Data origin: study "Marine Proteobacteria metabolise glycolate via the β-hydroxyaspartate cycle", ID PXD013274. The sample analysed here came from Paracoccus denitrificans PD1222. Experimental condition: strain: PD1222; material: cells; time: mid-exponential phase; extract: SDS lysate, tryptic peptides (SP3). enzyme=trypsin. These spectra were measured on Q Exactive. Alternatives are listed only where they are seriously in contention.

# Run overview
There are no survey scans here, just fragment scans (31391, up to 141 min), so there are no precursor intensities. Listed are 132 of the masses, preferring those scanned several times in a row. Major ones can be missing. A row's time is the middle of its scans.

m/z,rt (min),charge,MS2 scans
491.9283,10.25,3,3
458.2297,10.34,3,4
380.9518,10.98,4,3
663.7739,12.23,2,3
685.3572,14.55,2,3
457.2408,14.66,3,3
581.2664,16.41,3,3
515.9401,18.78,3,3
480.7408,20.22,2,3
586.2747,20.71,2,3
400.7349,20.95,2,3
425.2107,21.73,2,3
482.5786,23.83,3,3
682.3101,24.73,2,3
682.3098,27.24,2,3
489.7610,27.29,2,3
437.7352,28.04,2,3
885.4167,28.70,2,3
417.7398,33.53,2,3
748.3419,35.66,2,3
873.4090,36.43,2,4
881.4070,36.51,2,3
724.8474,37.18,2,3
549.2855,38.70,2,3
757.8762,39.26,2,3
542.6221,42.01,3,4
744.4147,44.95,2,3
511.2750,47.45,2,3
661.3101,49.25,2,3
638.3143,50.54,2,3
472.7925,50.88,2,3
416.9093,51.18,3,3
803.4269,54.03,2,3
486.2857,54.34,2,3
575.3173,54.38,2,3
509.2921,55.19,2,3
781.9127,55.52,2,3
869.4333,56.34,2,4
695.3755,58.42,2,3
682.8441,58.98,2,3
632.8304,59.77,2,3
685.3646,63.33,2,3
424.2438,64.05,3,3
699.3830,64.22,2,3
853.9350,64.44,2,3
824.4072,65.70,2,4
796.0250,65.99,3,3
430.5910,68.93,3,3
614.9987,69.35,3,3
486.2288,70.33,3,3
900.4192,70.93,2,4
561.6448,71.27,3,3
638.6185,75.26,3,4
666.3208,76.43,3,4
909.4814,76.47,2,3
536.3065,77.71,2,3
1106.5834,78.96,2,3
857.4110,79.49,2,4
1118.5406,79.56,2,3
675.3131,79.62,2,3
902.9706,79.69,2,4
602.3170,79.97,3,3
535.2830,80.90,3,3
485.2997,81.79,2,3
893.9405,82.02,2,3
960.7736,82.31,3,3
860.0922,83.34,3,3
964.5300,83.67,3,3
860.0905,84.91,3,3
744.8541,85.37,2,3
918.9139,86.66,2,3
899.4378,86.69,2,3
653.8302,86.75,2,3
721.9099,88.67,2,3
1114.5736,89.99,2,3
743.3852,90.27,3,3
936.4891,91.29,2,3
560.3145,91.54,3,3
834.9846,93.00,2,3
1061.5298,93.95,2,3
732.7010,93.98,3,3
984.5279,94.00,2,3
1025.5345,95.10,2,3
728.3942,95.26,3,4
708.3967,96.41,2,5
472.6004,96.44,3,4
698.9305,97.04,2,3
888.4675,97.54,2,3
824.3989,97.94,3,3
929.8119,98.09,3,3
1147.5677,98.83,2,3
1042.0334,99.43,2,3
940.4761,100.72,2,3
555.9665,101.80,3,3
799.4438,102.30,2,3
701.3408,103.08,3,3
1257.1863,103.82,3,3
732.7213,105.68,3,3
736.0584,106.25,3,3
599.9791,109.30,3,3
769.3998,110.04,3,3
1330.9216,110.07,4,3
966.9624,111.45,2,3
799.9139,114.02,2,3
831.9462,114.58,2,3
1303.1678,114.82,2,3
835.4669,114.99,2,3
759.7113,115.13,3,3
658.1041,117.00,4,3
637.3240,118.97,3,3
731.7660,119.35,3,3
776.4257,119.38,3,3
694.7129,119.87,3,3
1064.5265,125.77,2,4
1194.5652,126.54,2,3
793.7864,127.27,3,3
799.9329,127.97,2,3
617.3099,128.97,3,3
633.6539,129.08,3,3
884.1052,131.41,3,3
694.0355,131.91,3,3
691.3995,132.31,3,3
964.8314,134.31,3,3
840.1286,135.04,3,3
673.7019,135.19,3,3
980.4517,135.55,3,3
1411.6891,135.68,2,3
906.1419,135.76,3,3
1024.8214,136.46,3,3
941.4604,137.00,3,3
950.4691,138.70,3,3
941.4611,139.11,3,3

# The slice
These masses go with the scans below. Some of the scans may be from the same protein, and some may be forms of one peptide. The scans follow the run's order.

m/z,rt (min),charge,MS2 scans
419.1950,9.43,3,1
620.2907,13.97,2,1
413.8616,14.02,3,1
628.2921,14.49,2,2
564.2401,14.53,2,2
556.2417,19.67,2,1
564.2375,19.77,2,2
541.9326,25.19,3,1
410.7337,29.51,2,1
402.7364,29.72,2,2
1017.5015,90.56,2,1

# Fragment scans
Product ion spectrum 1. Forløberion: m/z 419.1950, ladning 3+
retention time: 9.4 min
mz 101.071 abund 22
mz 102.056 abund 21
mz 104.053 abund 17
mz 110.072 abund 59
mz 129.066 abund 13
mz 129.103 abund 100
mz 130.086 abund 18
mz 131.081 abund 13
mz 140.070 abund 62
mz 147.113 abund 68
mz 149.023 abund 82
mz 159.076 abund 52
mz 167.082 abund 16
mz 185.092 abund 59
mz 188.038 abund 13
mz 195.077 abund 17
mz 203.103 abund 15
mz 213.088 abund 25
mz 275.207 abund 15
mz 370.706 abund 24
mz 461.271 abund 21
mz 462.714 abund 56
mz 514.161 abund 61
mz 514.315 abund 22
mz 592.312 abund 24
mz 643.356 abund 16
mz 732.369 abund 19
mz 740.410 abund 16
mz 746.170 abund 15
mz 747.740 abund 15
Assignments: a1 = 102.06 | immonium M = 104.05 | y1-H2O = 129.10 | y1-NH3 = 130.09 | y1 = 147.11 | a2 = 203.10 | b2-H2O = 213.09 | y2 = 275.21 | y4 = 461.27 | y9++ = 462.71 | y5 = 592.31 | y7-CH4SO = 732.37
Peptide: ETTGAGM(ox)MDAKK
Confidence in the match: high

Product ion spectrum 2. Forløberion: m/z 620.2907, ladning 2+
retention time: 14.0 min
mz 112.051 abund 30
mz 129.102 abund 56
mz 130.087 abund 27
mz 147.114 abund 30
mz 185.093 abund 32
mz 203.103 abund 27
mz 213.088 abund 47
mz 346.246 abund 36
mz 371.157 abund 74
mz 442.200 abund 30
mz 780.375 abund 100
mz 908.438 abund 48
Assignments: y1-H2O = 129.10 | y1-NH3 = 130.09 | y1 = 147.11 | a2 = 203.10 | b2-H2O = 213.09 | y3 = 346.25 | b4-H2O = 371.16 | b5-H2O = 442.20 | y7 = 780.38 | y9 = 908.44
Peptide: ETTGAGMMDAKK
Confidence in the match: high

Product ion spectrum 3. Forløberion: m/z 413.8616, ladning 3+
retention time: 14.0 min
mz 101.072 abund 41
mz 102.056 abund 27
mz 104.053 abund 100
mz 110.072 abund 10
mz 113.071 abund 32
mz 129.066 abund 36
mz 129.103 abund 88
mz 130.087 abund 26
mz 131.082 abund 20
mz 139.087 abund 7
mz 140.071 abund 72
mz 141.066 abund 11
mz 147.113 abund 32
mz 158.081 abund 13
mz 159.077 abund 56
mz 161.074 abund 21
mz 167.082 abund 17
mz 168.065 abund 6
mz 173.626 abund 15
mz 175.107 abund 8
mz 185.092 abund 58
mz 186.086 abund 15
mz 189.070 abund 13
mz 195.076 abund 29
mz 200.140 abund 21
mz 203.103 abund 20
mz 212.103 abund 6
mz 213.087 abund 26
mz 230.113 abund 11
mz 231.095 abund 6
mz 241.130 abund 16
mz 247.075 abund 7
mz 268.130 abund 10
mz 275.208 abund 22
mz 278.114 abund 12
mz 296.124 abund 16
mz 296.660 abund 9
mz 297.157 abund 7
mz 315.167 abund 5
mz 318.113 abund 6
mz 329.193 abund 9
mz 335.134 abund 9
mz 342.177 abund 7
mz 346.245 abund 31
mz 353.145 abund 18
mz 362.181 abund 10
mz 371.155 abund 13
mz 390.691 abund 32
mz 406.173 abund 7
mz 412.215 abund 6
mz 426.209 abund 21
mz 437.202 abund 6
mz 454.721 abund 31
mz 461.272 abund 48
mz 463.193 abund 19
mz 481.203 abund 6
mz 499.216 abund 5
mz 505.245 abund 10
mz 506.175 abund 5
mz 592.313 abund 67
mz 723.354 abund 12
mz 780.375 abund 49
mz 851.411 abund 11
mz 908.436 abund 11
The same neutral mass as scan 2, at another charge and at about the same time. Shared peaks include that scan's y1, y3, y7 and y9.
Assignments: int GA-CO = 101.07 | a1 = 102.06 | immonium M = 104.05 | int GA = 129.07 | y1-H2O = 129.10 | y1-NH3 = 130.09 | int TG-CO = 131.08 | int TG-H2O = 141.07 | y1 = 147.11 | int TG = 159.08 | int GM-CO = 161.07 | y3++ = 173.63 | int GAG = 186.09 | int GM = 189.07 | int AK = 200.14 | a2 = 203.10 | int TGA-H2O = 212.10 | b2-H2O = 213.09 | int TGA = 230.11 | b2 = 231.10 | int MD = 247.08 | y2 = 275.21 | y5++ = 296.66 | int DAK = 315.17 | int MDA = 318.11 | y3 = 346.25 | y6++ = 362.18 | b4-H2O = 371.16 | y7++ = 390.69 | y8++ = 426.21 | y9++ = 454.72 | y4 = 461.27 | b6-H2O = 499.22 | y10++ = 505.25 | y5 = 592.31 | y6 = 723.35 | y7 = 780.38 | y8 = 851.41 | y9 = 908.44
Peptide: ETTGAGMMDAKK
Confidence in the match: very high

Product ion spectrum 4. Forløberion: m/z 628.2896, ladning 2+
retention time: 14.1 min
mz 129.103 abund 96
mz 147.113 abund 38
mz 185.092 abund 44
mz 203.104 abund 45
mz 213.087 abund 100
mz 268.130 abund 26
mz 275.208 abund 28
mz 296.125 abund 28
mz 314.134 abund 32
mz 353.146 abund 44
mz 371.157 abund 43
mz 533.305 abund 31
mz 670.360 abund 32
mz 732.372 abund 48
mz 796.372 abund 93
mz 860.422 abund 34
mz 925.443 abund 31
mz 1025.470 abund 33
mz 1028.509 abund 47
Against scan 3, the neutral mass is about 16.00 Da heavier. The peaks in common include scan 3's y1 and y2. Shifted by that mass: that scan's y7 to 796.37.
Assignments: y1-H2O = 129.10 | y1 = 147.11 | a2 = 203.10 | b2-H2O = 213.09 | y2 = 275.21 | b3-H2O = 314.13 | b4-H2O = 371.16 | y7-CH4SO = 732.37 | y7 = 796.37 | y10 = 1025.47
Peptide: ETTGAGMM(ox)DAKK
Confidence in the match: low
Alternatives: ETTGAGM(ox)MDAKK, very low

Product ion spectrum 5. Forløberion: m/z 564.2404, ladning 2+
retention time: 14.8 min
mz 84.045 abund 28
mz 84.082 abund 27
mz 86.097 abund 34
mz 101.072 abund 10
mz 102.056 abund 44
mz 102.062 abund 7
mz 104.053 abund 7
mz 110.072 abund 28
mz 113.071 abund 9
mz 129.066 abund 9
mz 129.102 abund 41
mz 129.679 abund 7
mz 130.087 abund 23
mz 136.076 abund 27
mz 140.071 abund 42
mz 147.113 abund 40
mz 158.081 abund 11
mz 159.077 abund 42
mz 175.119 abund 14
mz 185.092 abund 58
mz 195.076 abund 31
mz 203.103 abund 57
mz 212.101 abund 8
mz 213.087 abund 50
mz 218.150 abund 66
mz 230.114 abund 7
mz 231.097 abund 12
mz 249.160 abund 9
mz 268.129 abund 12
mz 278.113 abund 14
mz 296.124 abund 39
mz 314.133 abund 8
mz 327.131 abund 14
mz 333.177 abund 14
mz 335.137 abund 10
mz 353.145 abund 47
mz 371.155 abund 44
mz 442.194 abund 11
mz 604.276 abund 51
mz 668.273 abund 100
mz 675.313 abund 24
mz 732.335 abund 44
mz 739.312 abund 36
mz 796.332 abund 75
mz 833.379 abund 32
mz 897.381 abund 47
Compared with scan 3, this peptide measures about 112.10 Da lighter. Recurring here: that scan's b2 and y1. Moved by the same mass: that scan's y7 to 668.27 (y6 here), y8 to 739.31 (y7 here), y9 to 796.33 (y8 here).
Assignments: immonium E-H2O = 84.05 | immonium K-NH3 = 84.08 | int GA-CO = 101.07 | a1 = 102.06 | immonium M = 104.05 | int GA = 129.07 | y1-H2O = 129.10 | y1-NH3 = 130.09 | y1 = 147.11 | int TG = 159.08 | a2 = 203.10 | int TGA-H2O = 212.10 | b2-H2O = 213.09 | y2 = 218.15 | int TGA = 230.11 | b2 = 231.10 | b3-H2O = 314.13 | y3 = 333.18 | b4-H2O = 371.16 | b5-H2O = 442.19 | y6-CH4SO = 604.28 | y6 = 668.27 | y7-CH4SO = 675.31 | y8-CH4SO = 732.34 | y7 = 739.31 | y8 = 796.33 | y9-CH4SO = 833.38 | y9 = 897.38
Peptide: ETTGAGMM(ox)DAK
Confidence in the match: low
Alternatives: ETTGAGM(ox)MDAK, low

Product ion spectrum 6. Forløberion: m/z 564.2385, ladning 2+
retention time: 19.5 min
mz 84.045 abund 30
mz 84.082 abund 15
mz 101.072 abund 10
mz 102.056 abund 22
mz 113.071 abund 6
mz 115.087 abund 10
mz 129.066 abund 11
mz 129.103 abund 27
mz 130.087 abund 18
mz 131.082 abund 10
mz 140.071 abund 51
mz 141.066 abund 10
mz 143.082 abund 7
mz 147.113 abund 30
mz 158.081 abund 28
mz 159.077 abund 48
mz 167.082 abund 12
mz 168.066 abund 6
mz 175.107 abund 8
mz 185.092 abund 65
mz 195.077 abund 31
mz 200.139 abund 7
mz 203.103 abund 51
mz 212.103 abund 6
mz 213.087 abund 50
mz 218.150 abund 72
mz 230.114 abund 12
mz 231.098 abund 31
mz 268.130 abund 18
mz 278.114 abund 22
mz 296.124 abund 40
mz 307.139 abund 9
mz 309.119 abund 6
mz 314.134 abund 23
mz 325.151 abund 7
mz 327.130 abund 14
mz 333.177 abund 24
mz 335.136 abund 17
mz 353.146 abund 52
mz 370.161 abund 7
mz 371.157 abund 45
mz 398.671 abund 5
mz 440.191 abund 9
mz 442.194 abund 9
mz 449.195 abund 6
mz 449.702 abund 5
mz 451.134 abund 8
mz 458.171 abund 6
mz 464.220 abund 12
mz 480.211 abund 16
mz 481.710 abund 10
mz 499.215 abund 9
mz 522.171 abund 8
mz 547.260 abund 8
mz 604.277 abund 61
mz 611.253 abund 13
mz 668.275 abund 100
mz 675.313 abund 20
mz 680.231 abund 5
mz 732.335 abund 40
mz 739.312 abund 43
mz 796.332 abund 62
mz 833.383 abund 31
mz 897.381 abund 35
Compared with scan 1, this peptide measures about 128.10 Da lighter. Shared peaks include scan 1's y1. Moved by the same mass, divided by the ion's charge: scan 1's y4 to 333.18 (y3 here), y9++ to 398.67 (y8++ here).
Assignments: immonium E-H2O = 84.05 | immonium K-NH3 = 84.08 | int GA-CO = 101.07 | a1 = 102.06 | int GA = 129.07 | y1-H2O = 129.10 | y1-NH3 = 130.09 | int TG-CO = 131.08 | int TG-H2O = 141.07 | y1 = 147.11 | int TG = 159.08 | y2-H2O = 200.14 | a2 = 203.10 | int TGA-H2O = 212.10 | b2-H2O = 213.09 | y2 = 218.15 | int TGA = 230.11 | b2 = 231.10 | b3-H2O = 314.13 | y3 = 333.18 | y7++ = 370.16 | b4-H2O = 371.16 | y8++ = 398.67 | y9-H2O++ = 440.19 | b5-H2O = 442.19 | y9++ = 449.20 | int GMM(ox)D = 451.13 | y4 = 480.21 | b6-H2O = 499.22 | y6-CH4SO = 604.28 | y5 = 611.25 | y6 = 668.28 | y7-CH4SO = 675.31 | y8-CH4SO = 732.34 | y7 = 739.31 | y8 = 796.33 | y9-CH4SO = 833.38 | y9 = 897.38
Peptide: ETTGAGMM(ox)DAK
Confidence in the match: moderate
Alternatives: ETTGAGM(ox)MDAK, very low

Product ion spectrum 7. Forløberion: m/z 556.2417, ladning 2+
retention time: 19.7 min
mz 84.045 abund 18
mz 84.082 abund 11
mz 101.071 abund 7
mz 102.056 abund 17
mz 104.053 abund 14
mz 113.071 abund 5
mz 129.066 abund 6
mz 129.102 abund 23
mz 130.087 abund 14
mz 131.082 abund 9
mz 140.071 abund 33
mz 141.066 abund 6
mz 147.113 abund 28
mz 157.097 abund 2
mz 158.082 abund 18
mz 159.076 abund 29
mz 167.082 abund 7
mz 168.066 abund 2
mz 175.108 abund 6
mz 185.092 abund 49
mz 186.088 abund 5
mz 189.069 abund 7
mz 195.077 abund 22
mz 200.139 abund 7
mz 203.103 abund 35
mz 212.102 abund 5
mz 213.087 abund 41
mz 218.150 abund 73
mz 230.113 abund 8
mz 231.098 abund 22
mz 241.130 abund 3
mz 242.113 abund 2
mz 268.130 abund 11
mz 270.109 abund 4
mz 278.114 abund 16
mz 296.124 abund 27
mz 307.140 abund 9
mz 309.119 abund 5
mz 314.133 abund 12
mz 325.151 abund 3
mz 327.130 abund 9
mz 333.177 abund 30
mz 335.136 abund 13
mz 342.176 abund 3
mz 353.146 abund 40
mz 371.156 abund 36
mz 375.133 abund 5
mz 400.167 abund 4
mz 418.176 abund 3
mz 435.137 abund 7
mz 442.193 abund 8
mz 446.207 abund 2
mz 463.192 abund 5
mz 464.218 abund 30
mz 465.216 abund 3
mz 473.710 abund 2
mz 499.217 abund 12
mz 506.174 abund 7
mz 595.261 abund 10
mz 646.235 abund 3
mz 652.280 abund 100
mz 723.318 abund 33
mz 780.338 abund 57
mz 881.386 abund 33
Against scan 3, the neutral mass is about 128.09 Da lighter. Recurring here: that scan's b2 and y1. Moved by the same mass: scan 3's y3 to 218.15 (y2 here), y4 to 333.18 (y3 here), y5 to 464.22 (y4 here), y6 to 595.26 (y5 here), y7 to 652.28 (y6 here).
Assignments: immonium E-H2O = 84.05 | immonium K-NH3 = 84.08 | int GA-CO = 101.07 | a1 = 102.06 | immonium M = 104.05 | int GA = 129.07 | y1-H2O = 129.10 | y1-NH3 = 130.09 | int TG-CO = 131.08 | int TG-H2O = 141.07 | y1 = 147.11 | int TG = 159.08 | int GAG = 186.09 | int GM = 189.07 | y2-H2O = 200.14 | a2 = 203.10 | int TGA-H2O = 212.10 | b2-H2O = 213.09 | y2 = 218.15 | int TGA = 230.11 | b2 = 231.10 | b3-H2O = 314.13 | y3 = 333.18 | b4-H2O = 371.16 | int GMMD = 435.14 | b5-H2O = 442.19 | y4-H2O = 446.21 | y4 = 464.22 | b6-H2O = 499.22 | y5 = 595.26 | y6 = 652.28 | y7 = 723.32 | y8 = 780.34 | y9 = 881.39
Peptide: ETTGAGMMDAK
Confidence in the match: very high

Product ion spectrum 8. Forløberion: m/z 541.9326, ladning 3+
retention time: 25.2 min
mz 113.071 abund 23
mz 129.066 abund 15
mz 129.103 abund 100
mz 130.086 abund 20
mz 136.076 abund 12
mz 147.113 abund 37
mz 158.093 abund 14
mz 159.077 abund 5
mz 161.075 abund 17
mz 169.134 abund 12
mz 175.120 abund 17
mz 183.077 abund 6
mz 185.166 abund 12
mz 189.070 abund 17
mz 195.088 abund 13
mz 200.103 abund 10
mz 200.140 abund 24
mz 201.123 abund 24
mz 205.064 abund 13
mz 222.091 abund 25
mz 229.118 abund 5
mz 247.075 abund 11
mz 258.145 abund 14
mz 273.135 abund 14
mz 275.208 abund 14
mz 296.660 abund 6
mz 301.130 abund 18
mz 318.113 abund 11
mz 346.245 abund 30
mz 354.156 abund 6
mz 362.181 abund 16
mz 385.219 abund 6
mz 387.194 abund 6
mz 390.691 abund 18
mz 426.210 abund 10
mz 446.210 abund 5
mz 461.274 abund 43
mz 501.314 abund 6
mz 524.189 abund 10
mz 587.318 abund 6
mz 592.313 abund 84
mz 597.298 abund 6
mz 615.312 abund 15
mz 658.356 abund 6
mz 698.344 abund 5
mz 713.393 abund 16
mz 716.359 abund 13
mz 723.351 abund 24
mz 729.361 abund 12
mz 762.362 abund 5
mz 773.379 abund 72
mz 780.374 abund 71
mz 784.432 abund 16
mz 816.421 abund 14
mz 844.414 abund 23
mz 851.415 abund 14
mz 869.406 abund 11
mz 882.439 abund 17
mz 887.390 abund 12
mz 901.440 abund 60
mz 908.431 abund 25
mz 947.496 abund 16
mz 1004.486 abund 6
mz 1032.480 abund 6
Relative to scan 2, the neutral mass is about 384.21 Da heavier. Shared peaks include that scan's y1, y3, y7 and y9.
Assignments: int GA = 129.07 | y1-H2O = 129.10 | y1-NH3 = 130.09 | y1 = 147.11 | int TG = 159.08 | int GM-CO = 161.08 | int GM = 189.07 | int AK = 200.14 | a2 = 201.12 | b2 = 229.12 | int MD = 247.08 | y2 = 275.21 | y5++ = 296.66 | int MDA = 318.11 | y3 = 346.25 | y6++ = 362.18 | b3 = 385.22 | b7++ = 387.19 | y7++ = 390.69 | y8++ = 426.21 | y9-NH3++ = 446.21 | y4 = 461.27 | a5 = 587.32 | y5 = 592.31 | b5-H2O = 597.30 | b5 = 615.31 | y13++ = 698.34 | b6 = 716.36 | y6 = 723.35 | y7-H2O = 762.36 | b7 = 773.38 | y7 = 780.37 | a8 = 816.42 | b8 = 844.41 | y8 = 851.42 | b9 = 901.44 | y9 = 908.43 | a10 = 1004.49 | b10 = 1032.48
Peptide: DLRETTGAGMMDAKK
Confidence in the match: very high

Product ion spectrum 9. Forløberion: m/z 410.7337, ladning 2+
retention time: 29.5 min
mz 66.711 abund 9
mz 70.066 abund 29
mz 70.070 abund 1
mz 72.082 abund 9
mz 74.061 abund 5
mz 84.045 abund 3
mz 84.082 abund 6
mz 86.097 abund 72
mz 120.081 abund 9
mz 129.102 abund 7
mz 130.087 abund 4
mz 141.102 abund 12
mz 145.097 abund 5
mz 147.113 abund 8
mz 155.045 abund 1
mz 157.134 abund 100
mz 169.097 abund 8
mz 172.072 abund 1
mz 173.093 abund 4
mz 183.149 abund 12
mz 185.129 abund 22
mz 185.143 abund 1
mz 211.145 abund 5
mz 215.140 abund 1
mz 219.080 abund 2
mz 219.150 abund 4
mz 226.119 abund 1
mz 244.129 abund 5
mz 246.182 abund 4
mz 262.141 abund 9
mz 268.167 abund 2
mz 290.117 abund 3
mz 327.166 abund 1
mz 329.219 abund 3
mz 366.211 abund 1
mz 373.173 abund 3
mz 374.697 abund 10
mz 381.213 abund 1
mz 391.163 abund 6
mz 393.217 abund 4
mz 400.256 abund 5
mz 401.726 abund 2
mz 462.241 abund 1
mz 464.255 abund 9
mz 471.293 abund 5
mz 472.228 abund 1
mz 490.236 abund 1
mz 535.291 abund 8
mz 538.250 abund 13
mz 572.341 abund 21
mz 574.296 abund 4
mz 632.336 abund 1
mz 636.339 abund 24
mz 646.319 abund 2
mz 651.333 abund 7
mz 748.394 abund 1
Assignments: immonium V = 72.08 | immonium T = 74.06 | immonium K-NH3 = 84.08 | immonium L/I = 86.10 | y1-H2O = 129.10 | y1-NH3 = 130.09 | int TA-CO = 145.10 | y1 = 147.11 | a2 = 157.13 | int TA = 173.09 | b2 = 185.13 | int IT = 215.14 | int AM(ox) = 219.08 | int TAA-H2O = 226.12 | int TAA = 244.13 | y2 = 246.18 | b3-H2O = 268.17 | int AAM(ox) = 290.12 | y3-CH4SO = 329.22 | y7-H2O++ = 366.21 | int TAAM(ox) = 391.16 | y3 = 393.22 | y4-CH4SO = 400.26 | parent-H2O++ = 401.73 | y4 = 464.26 | y5-CH4SO = 471.29 | y5 = 535.29 | y6-CH4SO = 572.34 | y6 = 636.34
Peptide: AITAAM(ox)VK
Confidence in the match: very high

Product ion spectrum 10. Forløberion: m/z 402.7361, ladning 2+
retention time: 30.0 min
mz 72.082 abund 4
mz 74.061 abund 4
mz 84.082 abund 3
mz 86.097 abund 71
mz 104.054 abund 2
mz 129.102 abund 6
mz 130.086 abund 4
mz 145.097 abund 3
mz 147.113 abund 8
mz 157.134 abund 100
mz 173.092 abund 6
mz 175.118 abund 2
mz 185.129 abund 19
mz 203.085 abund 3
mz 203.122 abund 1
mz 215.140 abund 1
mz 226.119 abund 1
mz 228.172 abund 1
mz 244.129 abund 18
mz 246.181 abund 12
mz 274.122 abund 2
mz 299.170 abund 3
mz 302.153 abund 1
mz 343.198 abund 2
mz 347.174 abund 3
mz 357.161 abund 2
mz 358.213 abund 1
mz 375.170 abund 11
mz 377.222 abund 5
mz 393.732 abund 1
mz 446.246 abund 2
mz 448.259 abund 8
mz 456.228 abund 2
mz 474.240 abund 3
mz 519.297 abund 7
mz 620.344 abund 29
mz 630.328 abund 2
Compared with scan 9, this peptide measures about 16.00 Da lighter. Shared peaks include that scan's b2, y1 and y2. Shifted by that mass: scan 9's y3 to 377.22, y4 to 448.26, y5 to 519.30, y6 to 620.34.
Assignments: immonium V = 72.08 | immonium T = 74.06 | immonium K-NH3 = 84.08 | immonium L/I = 86.10 | immonium M = 104.05 | y1-H2O = 129.10 | y1-NH3 = 130.09 | int TA-CO = 145.10 | y1 = 147.11 | a2 = 157.13 | int TA = 173.09 | b2 = 185.13 | int AM = 203.09 | int IT = 215.14 | int TAA-H2O = 226.12 | y2-H2O = 228.17 | int TAA = 244.13 | y2 = 246.18 | int AAM = 274.12 | int AMV = 302.15 | y7-H2O++ = 358.21 | int TAAM = 375.17 | y3 = 377.22 | parent-H2O++ = 393.73 | y4 = 448.26 | y5 = 519.30 | y6 = 620.34
Peptide: AITAAMVK
Confidence in the match: very high

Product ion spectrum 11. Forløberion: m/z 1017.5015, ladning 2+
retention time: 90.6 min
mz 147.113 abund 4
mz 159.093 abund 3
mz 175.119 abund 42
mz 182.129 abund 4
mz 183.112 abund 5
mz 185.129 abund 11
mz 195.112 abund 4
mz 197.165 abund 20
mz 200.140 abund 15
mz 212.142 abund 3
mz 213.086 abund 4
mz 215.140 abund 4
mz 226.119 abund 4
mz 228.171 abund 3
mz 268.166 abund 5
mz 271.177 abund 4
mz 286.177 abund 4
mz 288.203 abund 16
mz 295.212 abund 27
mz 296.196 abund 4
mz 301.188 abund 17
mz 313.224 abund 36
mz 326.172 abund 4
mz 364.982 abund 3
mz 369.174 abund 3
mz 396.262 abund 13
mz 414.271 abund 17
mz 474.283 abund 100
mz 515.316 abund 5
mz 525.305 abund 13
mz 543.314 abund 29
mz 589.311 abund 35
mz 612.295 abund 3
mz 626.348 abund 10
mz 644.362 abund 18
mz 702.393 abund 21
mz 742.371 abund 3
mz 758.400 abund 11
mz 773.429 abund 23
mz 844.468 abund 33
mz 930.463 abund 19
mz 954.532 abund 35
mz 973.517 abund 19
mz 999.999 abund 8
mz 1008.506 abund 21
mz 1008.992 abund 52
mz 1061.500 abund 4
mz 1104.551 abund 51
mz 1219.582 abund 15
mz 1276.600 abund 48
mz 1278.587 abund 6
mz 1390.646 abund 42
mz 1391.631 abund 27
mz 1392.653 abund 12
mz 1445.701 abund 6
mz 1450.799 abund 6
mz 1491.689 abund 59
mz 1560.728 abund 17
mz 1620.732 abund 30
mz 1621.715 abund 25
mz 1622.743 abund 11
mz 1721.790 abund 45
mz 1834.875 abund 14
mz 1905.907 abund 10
Assignments: immonium W = 159.09 | y1 = 175.12 | b2-H2O = 182.13 | b2-NH3 = 183.11 | int AL = 185.13 | b2 = 200.14 | int LT = 215.14 | int ALT-H2O = 268.17 | y2-NH3 = 271.18 | int ALT = 286.18 | y2 = 288.20 | b3-H2O = 295.21 | b3-NH3 = 296.20 | b3 = 313.22 | b4-H2O = 396.26 | b4 = 414.27 | y3 = 474.28 | a5 = 515.32 | b5-H2O = 525.31 | b5 = 543.31 | y4 = 589.31 | b6-H2O = 626.35 | b6 = 644.36 | y5 = 702.39 | b7 = 758.40 | y6 = 773.43 | y7 = 844.47 | b9 = 930.46 | y8 = 973.52 | parent-H2O++ = 1008.51 | parent-NH3++ = 1008.99 | b10 = 1061.50 | y9 = 1104.55 | y10 = 1219.58 | y11 = 1276.60 | y12 = 1390.65 | b14 = 1445.70 | y13 = 1491.69 | b15 = 1560.73 | y14 = 1620.73 | y15 = 1721.79 | y16 = 1834.88 | y17 = 1905.91
Peptide: KALTETNGDMEAAIDWLR
Confidence in the match: very high

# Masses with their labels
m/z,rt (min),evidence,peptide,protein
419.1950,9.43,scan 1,ETTGAGM(ox)MDAKK,tsf
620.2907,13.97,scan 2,ETTGAGMMDAKK,tsf
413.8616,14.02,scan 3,ETTGAGMMDAKK,tsf
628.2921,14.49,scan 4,ETTGAGMM(ox)DAKK (site uncertain),tsf
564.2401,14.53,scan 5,ETTGAGMM(ox)DAK (site uncertain),tsf
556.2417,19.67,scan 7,ETTGAGMMDAK,tsf
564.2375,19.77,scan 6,ETTGAGMM(ox)DAK (site uncertain),tsf
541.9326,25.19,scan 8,DLRETTGAGMMDAKK,tsf
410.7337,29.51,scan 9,AITAAM(ox)VK,tsf
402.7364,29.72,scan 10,AITAAMVK,tsf
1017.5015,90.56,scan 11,KALTETNGDMEAAIDWLR,tsf

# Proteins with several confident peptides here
- Scans 1, 2, 3, 4, 5, 6, 7, 8, 9, 10 and 11: 5 peptides of Elongation factor Ts (tsf, A1B8E8). These scans cover residues 2-41 of its 296 residues.